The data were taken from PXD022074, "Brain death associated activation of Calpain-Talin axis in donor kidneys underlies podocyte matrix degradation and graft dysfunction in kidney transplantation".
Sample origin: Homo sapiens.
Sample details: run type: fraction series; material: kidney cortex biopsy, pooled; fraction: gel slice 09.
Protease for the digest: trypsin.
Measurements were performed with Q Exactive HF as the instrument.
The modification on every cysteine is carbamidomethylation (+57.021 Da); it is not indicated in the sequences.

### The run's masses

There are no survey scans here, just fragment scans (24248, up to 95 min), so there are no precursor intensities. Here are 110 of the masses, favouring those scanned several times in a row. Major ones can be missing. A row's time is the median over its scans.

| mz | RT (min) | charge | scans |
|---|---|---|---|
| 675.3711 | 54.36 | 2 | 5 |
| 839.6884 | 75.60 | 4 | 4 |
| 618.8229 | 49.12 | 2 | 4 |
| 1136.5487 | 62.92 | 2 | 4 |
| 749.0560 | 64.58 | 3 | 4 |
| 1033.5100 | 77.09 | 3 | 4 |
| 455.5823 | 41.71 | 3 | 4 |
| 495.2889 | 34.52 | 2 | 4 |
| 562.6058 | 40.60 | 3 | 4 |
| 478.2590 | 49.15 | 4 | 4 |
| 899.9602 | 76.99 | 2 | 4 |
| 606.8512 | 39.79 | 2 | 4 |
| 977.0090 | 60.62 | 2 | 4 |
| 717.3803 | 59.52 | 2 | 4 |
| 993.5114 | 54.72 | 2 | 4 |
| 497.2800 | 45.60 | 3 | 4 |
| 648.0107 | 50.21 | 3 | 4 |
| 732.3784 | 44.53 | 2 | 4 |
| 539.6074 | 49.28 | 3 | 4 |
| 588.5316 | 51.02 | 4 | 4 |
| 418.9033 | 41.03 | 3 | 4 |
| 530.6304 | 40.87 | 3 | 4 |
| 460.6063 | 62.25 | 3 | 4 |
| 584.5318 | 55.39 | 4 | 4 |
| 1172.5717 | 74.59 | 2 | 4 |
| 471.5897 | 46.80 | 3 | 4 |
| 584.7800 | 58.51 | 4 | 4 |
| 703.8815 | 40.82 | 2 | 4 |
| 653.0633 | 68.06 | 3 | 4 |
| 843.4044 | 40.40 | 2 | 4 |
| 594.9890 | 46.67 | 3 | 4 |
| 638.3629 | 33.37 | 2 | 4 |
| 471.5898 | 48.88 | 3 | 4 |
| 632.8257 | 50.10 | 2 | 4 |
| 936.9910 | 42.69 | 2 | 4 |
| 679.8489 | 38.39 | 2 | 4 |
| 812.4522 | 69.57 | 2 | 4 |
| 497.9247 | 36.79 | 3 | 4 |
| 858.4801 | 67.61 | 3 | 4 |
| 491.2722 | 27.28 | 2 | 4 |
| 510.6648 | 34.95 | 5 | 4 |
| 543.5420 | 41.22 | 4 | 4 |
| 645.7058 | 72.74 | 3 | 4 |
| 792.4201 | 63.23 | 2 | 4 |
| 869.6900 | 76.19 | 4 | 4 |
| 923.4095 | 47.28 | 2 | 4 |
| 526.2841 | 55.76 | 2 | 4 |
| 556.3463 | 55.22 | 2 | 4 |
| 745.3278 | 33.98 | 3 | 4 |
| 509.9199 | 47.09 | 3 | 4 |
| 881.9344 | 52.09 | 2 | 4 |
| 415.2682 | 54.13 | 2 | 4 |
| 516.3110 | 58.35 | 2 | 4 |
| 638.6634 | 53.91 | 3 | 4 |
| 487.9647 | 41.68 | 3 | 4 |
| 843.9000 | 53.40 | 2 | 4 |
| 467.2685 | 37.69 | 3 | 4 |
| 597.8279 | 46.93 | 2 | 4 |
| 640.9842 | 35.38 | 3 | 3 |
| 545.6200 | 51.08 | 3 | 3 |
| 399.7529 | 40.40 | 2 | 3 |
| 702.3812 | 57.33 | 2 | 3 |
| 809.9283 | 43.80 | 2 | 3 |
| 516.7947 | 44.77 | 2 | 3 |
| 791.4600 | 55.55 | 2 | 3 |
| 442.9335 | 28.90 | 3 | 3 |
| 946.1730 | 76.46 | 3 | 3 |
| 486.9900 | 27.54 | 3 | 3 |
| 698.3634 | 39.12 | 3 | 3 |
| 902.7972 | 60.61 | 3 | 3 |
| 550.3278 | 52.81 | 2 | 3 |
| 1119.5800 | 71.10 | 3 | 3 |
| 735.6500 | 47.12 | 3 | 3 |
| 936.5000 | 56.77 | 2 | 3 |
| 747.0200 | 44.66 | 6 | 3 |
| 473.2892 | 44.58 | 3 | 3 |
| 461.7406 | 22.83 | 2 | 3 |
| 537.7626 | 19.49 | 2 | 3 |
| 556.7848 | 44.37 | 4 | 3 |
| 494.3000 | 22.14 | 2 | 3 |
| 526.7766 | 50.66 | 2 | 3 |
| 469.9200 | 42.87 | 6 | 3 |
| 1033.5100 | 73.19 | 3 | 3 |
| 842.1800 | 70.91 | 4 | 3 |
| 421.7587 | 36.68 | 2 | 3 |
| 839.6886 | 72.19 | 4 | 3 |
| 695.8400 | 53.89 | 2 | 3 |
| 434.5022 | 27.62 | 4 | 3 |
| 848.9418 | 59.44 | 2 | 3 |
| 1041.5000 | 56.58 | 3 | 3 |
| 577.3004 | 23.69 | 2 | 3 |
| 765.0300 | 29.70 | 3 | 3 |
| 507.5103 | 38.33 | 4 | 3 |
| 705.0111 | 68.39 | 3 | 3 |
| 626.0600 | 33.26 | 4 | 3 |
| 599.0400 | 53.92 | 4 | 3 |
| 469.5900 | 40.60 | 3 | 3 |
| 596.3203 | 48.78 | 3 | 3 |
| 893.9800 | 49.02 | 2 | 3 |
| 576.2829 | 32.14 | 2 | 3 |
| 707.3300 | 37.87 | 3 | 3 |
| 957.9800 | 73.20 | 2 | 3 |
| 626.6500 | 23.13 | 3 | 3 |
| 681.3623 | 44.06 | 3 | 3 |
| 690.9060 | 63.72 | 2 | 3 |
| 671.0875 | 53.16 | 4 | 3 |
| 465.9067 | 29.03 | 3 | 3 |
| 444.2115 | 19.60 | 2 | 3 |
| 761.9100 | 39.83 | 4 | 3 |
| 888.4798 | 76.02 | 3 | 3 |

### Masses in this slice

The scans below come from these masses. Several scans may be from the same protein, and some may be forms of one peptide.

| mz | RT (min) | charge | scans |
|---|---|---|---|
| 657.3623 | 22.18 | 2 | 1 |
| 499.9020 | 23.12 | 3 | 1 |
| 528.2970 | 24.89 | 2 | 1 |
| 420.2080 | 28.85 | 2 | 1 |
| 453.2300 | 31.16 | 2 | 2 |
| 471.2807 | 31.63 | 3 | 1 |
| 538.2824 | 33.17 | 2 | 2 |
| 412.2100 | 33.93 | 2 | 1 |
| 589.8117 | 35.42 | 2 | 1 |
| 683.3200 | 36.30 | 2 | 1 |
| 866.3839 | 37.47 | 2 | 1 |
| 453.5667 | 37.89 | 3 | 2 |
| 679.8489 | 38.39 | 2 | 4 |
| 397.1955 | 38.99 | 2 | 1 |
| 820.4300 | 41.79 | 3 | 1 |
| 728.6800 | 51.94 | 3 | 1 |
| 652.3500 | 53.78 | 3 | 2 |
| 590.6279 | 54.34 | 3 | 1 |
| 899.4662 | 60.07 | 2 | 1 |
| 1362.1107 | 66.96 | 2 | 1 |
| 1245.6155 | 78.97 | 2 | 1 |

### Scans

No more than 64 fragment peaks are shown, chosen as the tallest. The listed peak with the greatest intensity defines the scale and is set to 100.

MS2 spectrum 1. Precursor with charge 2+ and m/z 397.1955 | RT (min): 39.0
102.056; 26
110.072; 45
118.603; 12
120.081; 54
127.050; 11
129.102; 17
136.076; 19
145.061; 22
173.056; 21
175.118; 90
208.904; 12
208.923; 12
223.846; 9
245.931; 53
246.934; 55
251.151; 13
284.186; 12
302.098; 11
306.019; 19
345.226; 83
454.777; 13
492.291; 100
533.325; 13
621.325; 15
Peak identities: 175.118 [y1+], 345.226 [y3+], 492.291 [y4+], 621.325 [y5+], 173.056 [b2+], 302.098 [b3+], 145.061 [a2+], 102.056 [imm. E], 120.081 [imm. F]
Ranked matches:
1) DGEFGIR (95%)

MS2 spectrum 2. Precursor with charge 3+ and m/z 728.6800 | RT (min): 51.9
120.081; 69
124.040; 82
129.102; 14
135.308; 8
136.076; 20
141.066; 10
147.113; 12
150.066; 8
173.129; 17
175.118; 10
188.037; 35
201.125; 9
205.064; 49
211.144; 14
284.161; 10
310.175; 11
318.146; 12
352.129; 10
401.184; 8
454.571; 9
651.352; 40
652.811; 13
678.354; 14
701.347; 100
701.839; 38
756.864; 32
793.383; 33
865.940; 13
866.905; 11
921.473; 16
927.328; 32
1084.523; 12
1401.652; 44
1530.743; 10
Peak identities: 175.118 [y1+], 678.354 [y6+], 793.383 [y7+], 921.473 [y8+], 1084.523 [y9+], 652.811 [y11++], 701.347 [y12++], 1530.743 [y13+], 865.940 [y15++], 205.064 [b2+], 352.129 [b3+], 756.864 [y13-H2O++], 141.066 [b2-CH4SO+], 173.129 [int. SI-CO], 201.125 [int. SI], 318.146 [int. PGY], 120.081 [imm. F], 136.076 [imm. Y]
Ranked matches:
1) GM[+15.9949]FTSIEPGYYKDGEFGIR picked at isotope +1 (99%)

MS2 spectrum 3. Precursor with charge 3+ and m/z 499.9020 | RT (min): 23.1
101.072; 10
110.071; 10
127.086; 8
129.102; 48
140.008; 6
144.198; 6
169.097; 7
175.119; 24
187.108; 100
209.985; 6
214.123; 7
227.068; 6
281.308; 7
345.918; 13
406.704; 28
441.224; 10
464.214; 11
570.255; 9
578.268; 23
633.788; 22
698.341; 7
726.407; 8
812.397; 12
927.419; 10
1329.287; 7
Peak identities: 175.119 [y1+], 441.224 [y3+], 570.255 [y4+], 698.341 [y5+], 812.397 [y7+], 406.704 [y7++], 927.419 [y8+], 464.214 [y8++], 578.268 [y10++], 633.788 [y11-NH3++], 187.108 [a2+], 101.072 [imm. Q], 110.071 [imm. H]
Ranked matches:
1) DVQDLDGGKEHER (99%)

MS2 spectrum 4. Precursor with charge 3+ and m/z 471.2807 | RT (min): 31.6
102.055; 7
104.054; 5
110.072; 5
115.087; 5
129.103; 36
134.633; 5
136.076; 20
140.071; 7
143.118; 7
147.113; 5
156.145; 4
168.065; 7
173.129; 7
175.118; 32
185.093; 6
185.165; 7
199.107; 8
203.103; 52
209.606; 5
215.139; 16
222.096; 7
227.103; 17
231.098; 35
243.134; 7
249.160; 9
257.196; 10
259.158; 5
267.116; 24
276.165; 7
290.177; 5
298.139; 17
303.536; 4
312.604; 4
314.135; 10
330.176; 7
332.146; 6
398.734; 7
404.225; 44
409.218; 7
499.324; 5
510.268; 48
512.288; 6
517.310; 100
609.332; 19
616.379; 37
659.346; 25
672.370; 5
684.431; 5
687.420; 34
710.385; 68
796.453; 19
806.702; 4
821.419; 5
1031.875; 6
Peak identities: 175.118 [y1+], 276.165 [y2+], 404.225 [y3+], 517.310 [y4+], 259.158 [y4++], 616.379 [y5+], 687.420 [y6+], 257.196 [b2+], 129.103 [b2++], 499.324 [b4+], 796.453 [b7+], 398.734 [b7++], 290.177 [b5-NH3++], 298.139 [int. PEA], 102.055 [imm. E]
Ranked matches:
1) KKIEPEAVLQTR (99%)

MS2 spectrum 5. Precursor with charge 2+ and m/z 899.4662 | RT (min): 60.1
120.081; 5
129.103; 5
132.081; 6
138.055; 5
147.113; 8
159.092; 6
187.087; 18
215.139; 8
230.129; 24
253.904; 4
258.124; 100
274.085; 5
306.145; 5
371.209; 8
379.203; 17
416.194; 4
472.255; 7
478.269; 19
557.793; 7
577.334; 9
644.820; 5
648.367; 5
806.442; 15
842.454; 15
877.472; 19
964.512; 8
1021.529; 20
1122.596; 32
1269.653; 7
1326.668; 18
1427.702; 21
Peak identities: 147.113 [y1+], 379.203 [y3+], 478.269 [y4+], 577.334 [y5+], 648.367 [y6+], 806.442 [y8+], 877.472 [y9+], 964.512 [y10+], 1021.529 [y11+], 1122.596 [y12+], 1269.653 [y13+], 1326.668 [y14+], 1427.702 [y15+], 258.124 [b2+], 371.209 [b3+], 472.255 [b4+], 129.103 [y1-H2O+], 230.129 [a2+], 215.139 [int. IT], 306.145 [int. TGF], 120.081 [imm. F], 159.092 [imm. W]
Ranked matches:
1) AWITGFTGSAGTAVVTMK (99%)

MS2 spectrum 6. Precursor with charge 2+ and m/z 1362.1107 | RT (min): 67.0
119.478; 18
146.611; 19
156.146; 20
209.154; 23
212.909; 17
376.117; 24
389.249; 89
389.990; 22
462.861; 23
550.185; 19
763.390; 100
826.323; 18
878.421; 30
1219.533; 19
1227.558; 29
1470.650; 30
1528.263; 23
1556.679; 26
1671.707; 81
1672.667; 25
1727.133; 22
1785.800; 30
Peak identities: 389.249 [y3+], 763.390 [y7+], 878.421 [y8+], 1227.558 [y10+], 1556.679 [y14+], 1671.707 [y15+], 826.323 [b7+], 376.117 [int. DEM]
Ranked matches:
1) LSSDEMYLLDSGGQYWDGTTDITR (90%)

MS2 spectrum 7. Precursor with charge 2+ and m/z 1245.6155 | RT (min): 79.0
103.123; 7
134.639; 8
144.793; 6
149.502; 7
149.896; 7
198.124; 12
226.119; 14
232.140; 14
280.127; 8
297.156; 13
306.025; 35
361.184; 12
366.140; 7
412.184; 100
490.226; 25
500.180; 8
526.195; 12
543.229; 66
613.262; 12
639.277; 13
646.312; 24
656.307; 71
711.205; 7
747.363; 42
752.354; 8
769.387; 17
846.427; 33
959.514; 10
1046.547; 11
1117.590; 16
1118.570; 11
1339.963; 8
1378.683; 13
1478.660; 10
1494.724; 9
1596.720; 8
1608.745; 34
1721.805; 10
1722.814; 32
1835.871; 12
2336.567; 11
Peak identities: 232.140 [y2+], 361.184 [y3+], 490.226 [y4+], 646.312 [y6+], 747.363 [y7+], 846.427 [y8+], 959.514 [y9+], 1046.547 [y10+], 1117.590 [y11+], 1378.683 [y13+], 1608.745 [y15+], 1721.805 [y16+], 226.119 [b2+], 297.156 [b3+], 412.184 [b4+], 543.229 [b5+], 656.307 [b6+], 769.387 [b7+], 280.127 [b3-NH3+], 526.195 [b5-NH3+], 639.277 [b6-NH3+], 752.354 [b7-NH3+], 198.124 [a2+]
Ranked matches:
1) [+26.0157]-QAADMILLDDNFASIVTGVEEGR (90%)

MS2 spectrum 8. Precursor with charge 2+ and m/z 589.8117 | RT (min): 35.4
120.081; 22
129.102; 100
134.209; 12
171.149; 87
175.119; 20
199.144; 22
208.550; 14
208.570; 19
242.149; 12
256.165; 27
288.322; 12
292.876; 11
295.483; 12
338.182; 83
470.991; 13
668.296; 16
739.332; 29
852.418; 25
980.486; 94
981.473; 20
Peak identities: 175.119 [y1+], 338.182 [y2+], 668.296 [y5+], 739.332 [y6+], 852.418 [y7+], 980.486 [y9+], 199.144 [b2+], 256.165 [b3+], 171.149 [a2+], 242.149 [int. GAL]
Ranked matches:
1) VVGALASQDYR (99%)

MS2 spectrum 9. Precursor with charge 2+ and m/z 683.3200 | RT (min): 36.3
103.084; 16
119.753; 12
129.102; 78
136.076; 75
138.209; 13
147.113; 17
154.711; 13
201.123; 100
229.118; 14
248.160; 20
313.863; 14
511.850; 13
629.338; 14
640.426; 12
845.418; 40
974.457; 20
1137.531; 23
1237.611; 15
Peak identities: 147.113 [y1+], 629.338 [y4+], 845.418 [y6+], 974.457 [y7+], 1137.531 [y8+], 229.118 [b2+], 129.102 [y1-H2O+], 201.123 [a2+], 136.076 [imm. Y]
Ranked matches:
1) DIYETDYYRK (99%)

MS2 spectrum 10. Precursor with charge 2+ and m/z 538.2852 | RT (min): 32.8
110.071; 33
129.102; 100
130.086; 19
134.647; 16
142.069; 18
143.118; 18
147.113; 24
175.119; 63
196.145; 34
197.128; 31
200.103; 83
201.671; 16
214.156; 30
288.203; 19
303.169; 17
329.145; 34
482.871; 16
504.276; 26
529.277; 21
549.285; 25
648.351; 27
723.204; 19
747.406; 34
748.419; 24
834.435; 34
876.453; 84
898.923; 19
Peak identities: 175.119 [y1+], 549.285 [y5+], 648.351 [y6+], 747.406 [y7+], 876.453 [y8+], 200.103 [b2+], 329.145 [b3+], 529.277 [p-H2O++]
Ranked matches:
1) AQEVVMSGVR (90%)

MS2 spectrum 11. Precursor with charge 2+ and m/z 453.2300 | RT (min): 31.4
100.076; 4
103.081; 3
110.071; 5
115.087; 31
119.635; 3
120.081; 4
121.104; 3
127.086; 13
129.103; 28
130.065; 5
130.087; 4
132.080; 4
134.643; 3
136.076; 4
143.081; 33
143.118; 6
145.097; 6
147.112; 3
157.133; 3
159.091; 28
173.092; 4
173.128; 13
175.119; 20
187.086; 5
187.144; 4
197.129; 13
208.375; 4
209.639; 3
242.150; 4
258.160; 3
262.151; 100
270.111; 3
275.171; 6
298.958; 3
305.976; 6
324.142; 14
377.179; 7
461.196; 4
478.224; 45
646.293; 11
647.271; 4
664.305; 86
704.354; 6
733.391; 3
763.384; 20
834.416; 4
Peak identities: 175.119 [y1+], 262.151 [y2+], 377.179 [y3+], 478.224 [y4+], 664.305 [y5+], 834.416 [y7+], 143.081 [b2+], 242.150 [b3+], 461.196 [y4-NH3+], 646.293 [y5-H2O+], 324.142 [y5-NH3++], 115.087 [a2+], 159.091 [imm. W]
Ranked matches:
1) AAVWTDSR (90%)

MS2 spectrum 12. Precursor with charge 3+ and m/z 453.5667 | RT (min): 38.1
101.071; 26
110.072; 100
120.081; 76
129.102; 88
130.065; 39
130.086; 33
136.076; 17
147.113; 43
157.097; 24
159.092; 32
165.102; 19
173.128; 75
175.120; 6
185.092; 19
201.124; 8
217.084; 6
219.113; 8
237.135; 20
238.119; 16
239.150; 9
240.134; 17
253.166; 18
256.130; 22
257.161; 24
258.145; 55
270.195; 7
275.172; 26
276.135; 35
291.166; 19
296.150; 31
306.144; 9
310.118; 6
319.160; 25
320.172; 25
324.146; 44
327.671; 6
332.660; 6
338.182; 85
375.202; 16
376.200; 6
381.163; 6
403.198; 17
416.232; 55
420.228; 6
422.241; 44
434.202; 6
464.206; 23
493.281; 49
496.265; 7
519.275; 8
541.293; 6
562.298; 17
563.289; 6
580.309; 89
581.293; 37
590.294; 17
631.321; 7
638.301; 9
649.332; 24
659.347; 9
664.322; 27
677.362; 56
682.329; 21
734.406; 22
Peak identities: 147.113 [y1+], 275.172 [y2+], 422.241 [y3+], 493.281 [y4+], 580.309 [y5+], 677.362 [y6+], 201.124 [b2+], 338.182 [b3+], 581.293 [b5+], 682.329 [b6+], 129.102 [y1-H2O+], 130.086 [y1-NH3+], 257.161 [y2-H2O+], 258.145 [y2-NH3+], 562.298 [y5-H2O+], 563.289 [y5-NH3+], 659.347 [y6-H2O+], 320.172 [b3-H2O+], 664.322 [b6-H2O+], 332.660 [b6-H2O++], 173.128 [a2+], 157.097 [int. PS-CO], 185.092 [int. PS], 219.113 [int. AF], 237.135 [int. VH], 238.119 [int. GTP-H2O], 256.130 [int. GTP], 276.135 [int. FQ], 296.150 [int. HW-CO], 306.144 [int. SAF], 324.146 [int. HW], 403.198 [int. PSAF], 434.202 [int. SAFQ], 101.071 [imm. Q], 110.072 [imm. H], 120.081 [imm. F], 159.092 [imm. W]
Ranked matches:
1) TVHWGTPSAFQK (99%)

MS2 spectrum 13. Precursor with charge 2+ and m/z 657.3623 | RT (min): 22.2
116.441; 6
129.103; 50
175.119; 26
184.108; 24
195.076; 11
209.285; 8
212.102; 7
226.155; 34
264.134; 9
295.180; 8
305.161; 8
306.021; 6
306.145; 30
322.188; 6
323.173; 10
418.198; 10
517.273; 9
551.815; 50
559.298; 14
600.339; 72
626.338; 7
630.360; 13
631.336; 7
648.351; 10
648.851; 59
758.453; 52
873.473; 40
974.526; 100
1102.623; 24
Peak identities: 175.119 [y1+], 517.273 [y4+], 630.360 [y5+], 758.453 [y6+], 873.473 [y7+], 974.526 [y8+], 1102.623 [y9+], 551.815 [y9++], 600.339 [y10++], 212.102 [b2+], 195.076 [b2-NH3+], 322.188 [b3-H2O+], 323.173 [b3-NH3+], 184.108 [a2+], 648.351 [p-H2O++], 648.851 [p-NH3++], 226.155 [int. PK]
Ranked matches:
1) NPKTDKLVNER (99%)

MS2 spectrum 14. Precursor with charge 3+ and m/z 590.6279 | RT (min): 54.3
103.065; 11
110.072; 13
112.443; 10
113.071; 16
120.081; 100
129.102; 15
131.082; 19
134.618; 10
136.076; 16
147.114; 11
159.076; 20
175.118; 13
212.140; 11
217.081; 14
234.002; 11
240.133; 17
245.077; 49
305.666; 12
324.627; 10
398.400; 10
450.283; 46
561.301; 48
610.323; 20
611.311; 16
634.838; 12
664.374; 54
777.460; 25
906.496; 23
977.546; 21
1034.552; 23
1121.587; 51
Peak identities: 175.118 [y1+], 450.283 [y3+], 664.374 [y5+], 777.460 [y6+], 906.496 [y7+], 977.546 [y8+], 1034.552 [y9+], 1121.587 [y10+], 561.301 [y10++], 634.838 [y11++], 159.076 [b2+], 240.133 [b3-H2O+], 131.082 [a2+], 217.081 [int. DE-CO], 245.077 [int. DE], 120.081 [imm. F]
Ranked matches:
1) GTVDEFSGAEIVDKFR (99%)

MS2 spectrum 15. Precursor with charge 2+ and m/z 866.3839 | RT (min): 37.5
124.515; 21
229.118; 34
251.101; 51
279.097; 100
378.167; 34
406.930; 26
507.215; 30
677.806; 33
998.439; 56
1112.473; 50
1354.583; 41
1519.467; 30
Peak identities: 998.439 [y8+], 1112.473 [y9+], 1354.583 [y11+], 677.806 [y11++], 279.097 [b2+], 378.167 [b3+], 507.215 [b4+], 251.101 [a2+], 229.118 [int. VE]
Ranked matches:
1) DYVEINGEKYCGER (90%)

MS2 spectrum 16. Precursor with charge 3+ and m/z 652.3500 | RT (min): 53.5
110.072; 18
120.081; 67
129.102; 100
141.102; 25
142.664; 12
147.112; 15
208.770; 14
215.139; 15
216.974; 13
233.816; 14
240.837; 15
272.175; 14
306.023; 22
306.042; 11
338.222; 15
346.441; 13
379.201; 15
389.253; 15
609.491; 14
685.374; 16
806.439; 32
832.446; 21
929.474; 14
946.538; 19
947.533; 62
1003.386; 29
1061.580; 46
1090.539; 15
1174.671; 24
Peak identities: 147.112 [y1+], 379.201 [y3+], 806.439 [y8+], 685.374 [b6+], 832.446 [b7+], 129.102 [y1-H2O+], 120.081 [imm. F]
Ranked matches:
1) RAWITGFTGSAGTAVVTMK picked at isotope +1 (90%)

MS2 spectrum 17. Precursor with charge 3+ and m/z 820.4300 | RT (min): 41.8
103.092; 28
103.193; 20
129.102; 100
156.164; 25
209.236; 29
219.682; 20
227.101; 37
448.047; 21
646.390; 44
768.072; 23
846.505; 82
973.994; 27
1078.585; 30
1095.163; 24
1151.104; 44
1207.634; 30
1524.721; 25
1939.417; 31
Peak identities: 646.390 [y6+], 846.505 [y8+], 1078.585 [y10+], 1207.634 [y11+], 1151.104 [y21++]
Ranked matches:
1) GTPEKANEPVKTETMTVSSLAIR (60%)

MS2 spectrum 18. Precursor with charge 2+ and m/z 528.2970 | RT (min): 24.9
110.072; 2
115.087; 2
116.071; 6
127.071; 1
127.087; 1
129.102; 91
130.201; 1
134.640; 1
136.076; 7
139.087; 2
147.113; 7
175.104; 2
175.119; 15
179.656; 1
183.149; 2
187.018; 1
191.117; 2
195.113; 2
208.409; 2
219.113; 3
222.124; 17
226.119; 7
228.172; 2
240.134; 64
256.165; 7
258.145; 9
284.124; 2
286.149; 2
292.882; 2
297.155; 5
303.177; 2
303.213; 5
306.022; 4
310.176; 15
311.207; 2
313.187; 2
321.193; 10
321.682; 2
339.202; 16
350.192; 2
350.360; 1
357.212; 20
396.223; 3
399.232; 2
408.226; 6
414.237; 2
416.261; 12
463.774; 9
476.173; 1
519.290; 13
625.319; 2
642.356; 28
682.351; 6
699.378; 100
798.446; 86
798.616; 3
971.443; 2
Peak identities: 175.119 [y1+], 303.177 [y2+], 416.261 [y3+], 642.356 [y5+], 321.682 [y5++], 699.378 [y6+], 350.192 [y6++], 798.446 [y7+], 463.774 [y8++], 258.145 [b2+], 357.212 [b3+], 414.237 [b4+], 286.149 [y2-NH3+], 399.232 [y3-NH3+], 682.351 [y6-NH3+], 240.134 [b2-H2O+], 339.202 [b3-H2O+], 396.223 [b4-H2O+], 519.290 [p-H2O++], 228.172 [int. KV], 284.124 [int. GPE]
Ranked matches:
1) EKVGPELQR (99%)

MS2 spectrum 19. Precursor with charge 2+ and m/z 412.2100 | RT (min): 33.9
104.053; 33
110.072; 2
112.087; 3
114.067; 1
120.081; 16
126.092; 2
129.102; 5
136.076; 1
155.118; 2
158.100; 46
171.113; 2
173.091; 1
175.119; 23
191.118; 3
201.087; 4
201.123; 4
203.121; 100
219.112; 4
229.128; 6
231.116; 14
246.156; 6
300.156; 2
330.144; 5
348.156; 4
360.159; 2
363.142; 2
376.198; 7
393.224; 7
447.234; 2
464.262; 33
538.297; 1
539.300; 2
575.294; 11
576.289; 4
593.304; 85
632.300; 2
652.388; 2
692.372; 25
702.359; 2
Peak identities: 175.119 [y1+], 246.156 [y2+], 393.224 [y3+], 464.262 [y4+], 593.304 [y5+], 692.372 [y6+], 231.116 [b2+], 360.159 [b3+], 229.128 [y2-NH3+], 376.198 [y3-NH3+], 447.234 [y4-NH3+], 575.294 [y5-H2O+], 203.121 [a2+], 173.091 [int. EA-CO], 191.118 [int. AF-CO], 201.087 [int. EA], 219.112 [int. AF], 300.156 [int. VEA], 330.144 [int. EAF-H2O], 348.156 [int. EAF], 104.053 [imm. M], 112.087 [imm. R-NH3], 120.081 [imm. F]
Ranked matches:
1) MVEAFAR (99%)

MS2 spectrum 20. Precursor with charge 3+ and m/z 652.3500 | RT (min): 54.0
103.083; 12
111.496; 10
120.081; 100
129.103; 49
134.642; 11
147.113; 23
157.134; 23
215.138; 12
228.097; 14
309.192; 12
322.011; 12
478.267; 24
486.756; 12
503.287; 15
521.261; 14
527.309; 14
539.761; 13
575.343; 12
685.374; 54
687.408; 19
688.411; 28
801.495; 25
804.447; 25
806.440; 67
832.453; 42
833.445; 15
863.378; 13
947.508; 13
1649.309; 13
Peak identities: 147.113 [y1+], 478.267 [y4+], 806.440 [y8+], 527.309 [b4+], 685.374 [b6+], 832.453 [b7+], 129.103 [y1-H2O+], 486.756 [b9-H2O++], 804.447 [a7+], 215.138 [int. IT], 120.081 [imm. F]
Ranked matches:
1) RAWITGFTGSAGTAVVTMK picked at isotope +1 (90%)

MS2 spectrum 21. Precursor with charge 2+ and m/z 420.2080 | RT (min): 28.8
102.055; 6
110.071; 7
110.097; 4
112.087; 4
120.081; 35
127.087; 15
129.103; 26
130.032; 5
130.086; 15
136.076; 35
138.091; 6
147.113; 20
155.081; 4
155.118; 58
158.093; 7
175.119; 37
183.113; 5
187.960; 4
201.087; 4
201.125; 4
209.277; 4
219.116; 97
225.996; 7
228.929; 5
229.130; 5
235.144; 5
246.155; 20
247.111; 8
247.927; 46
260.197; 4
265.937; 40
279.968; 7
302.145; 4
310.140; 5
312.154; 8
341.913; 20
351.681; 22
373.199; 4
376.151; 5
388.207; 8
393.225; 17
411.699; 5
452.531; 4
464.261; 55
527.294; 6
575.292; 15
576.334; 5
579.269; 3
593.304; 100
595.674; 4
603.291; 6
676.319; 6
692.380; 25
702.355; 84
Relative to scan 19, this peptide measures about 16.00 Da heavier. Recurring here: scan 19's y1+, y2+, y3+, y4+ and y5+. Shifted by that mass: that scan's b2+ to 247.111, b3+ to 376.151.
Peak identities: 175.119 [y1+], 246.155 [y2+], 393.225 [y3+], 464.261 [y4+], 593.304 [y5+], 247.111 [b2+], 376.151 [b3+], 158.093 [y1-NH3+], 229.130 [y2-NH3+], 575.292 [y5-H2O+], 183.113 [b2-CH4SO+], 312.154 [b3-CH4SO+], 219.116 [a2+], 388.207 [p-CH4SO++], 411.699 [p-NH3++], 201.087 [int. EA], 102.055 [imm. E], 112.087 [imm. R-NH3], 120.081 [imm. F]
Ranked matches:
1) M[+15.9949]VEAFAR (99%)

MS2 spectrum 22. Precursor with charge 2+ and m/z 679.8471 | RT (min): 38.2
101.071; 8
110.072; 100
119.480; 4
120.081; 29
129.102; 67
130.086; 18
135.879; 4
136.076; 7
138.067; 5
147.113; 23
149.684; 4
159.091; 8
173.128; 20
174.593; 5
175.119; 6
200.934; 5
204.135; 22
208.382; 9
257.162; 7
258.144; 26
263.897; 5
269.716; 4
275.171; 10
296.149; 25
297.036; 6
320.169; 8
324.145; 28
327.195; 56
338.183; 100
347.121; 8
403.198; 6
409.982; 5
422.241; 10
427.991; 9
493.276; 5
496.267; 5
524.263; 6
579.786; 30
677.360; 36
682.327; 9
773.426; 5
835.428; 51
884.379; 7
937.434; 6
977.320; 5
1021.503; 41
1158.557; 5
Same neutral mass as scan 12, in a different charge state and at about the same time. The peaks in common include scan 12's b3+, b6+, y1+, y2+, y3+, y4+ and y6+.
Peak identities: 147.113 [y1+], 275.171 [y2+], 422.241 [y3+], 493.276 [y4+], 677.360 [y6+], 835.428 [y8+], 1021.503 [y9+], 1158.557 [y10+], 579.786 [y10++], 338.183 [b3+], 524.263 [b4+], 682.327 [b6+], 937.434 [b9+], 129.102 [y1-H2O+], 130.086 [y1-NH3+], 257.162 [y2-H2O+], 258.144 [y2-NH3+], 320.169 [b3-H2O+], 173.128 [a2+], 496.267 [a4+], 296.149 [int. HW-CO], 324.145 [int. HW], 403.198 [int. PSAF], 101.071 [imm. Q], 110.072 [imm. H], 120.081 [imm. F], 159.091 [imm. W]
Ranked matches:
1) TVHWGTPSAFQK (99%)

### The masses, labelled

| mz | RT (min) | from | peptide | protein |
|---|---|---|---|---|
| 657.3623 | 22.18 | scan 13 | NPKTDKLVNER | ATP1A1 |
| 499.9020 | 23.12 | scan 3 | DVQDLDGGKEHER | RUFY1 |
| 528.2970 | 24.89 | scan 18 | EKVGPELQR | XPNPEP2 |
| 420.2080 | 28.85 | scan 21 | M[+15.9949]VEAFAR | XPNPEP2 |
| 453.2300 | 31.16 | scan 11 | AAVWTDSR | XPNPEP2 |
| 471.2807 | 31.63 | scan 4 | KKIEPEAVLQTR | EPB41L1 |
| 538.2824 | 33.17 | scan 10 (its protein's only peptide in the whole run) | AQEVVMSGVR | LOXL4 (rests on one peptide) |
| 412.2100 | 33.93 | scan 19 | MVEAFAR | XPNPEP2 |
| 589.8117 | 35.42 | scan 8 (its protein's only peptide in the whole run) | VVGALASQDYR | ATXN1L (rests on one peptide) |
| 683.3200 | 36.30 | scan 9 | DIYETDYYRK | INSR (or a close relative) |
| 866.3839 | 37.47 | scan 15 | DYVEINGEKYCGER | ST14 |
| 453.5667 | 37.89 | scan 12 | TVHWGTPSAFQK | XPNPEP2 |
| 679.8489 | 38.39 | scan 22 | TVHWGTPSAFQK | XPNPEP2 |
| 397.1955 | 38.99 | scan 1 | DGEFGIR | XPNPEP2 |
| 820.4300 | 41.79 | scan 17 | GTPEKANEPVKTETMTVSSLAIR (uncertain) | a variant or close relative of EPB41L1, if the peptide is right |
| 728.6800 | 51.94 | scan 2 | GM[+15.9949]FTSIEPGYYKDGEFGIR picked at isotope +1 | XPNPEP2 |
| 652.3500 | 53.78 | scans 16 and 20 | RAWITGFTGSAGTAVVTMK picked at isotope +1 | XPNPEP2 |
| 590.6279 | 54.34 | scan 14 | GTVDEFSGAEIVDKFR | XPNPEP2 |
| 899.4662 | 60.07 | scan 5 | AWITGFTGSAGTAVVTMK | XPNPEP2 |
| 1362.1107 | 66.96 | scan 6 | LSSDEMYLLDSGGQYWDGTTDITR | XPNPEP2 |
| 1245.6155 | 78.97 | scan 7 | [+26.0157]-QAADMILLDDNFASIVTGVEEGR | ATP1A1 (or a close relative) |

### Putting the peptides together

- Scans 1, 2, 5, 6, 11, 12, 14, 16, 18, 19, 20, 21 and 22: 10 peptides of Xaa-Pro aminopeptidase 2 (XPNPEP2, O43895). These scans cover residues 89-107, 109-116, 390-405, 441-476, 502-508, 549-567 and 623-631 of its 674 residues.
- Scans 7 and 13: 2 peptides of Sodium/potassium-transporting ATPase subunit alpha-1 (ATP1A1, P05023). These scans cover residues 744-766 and 838-848 of its 1023 residues. 1 of the peptides could also come from a close relative.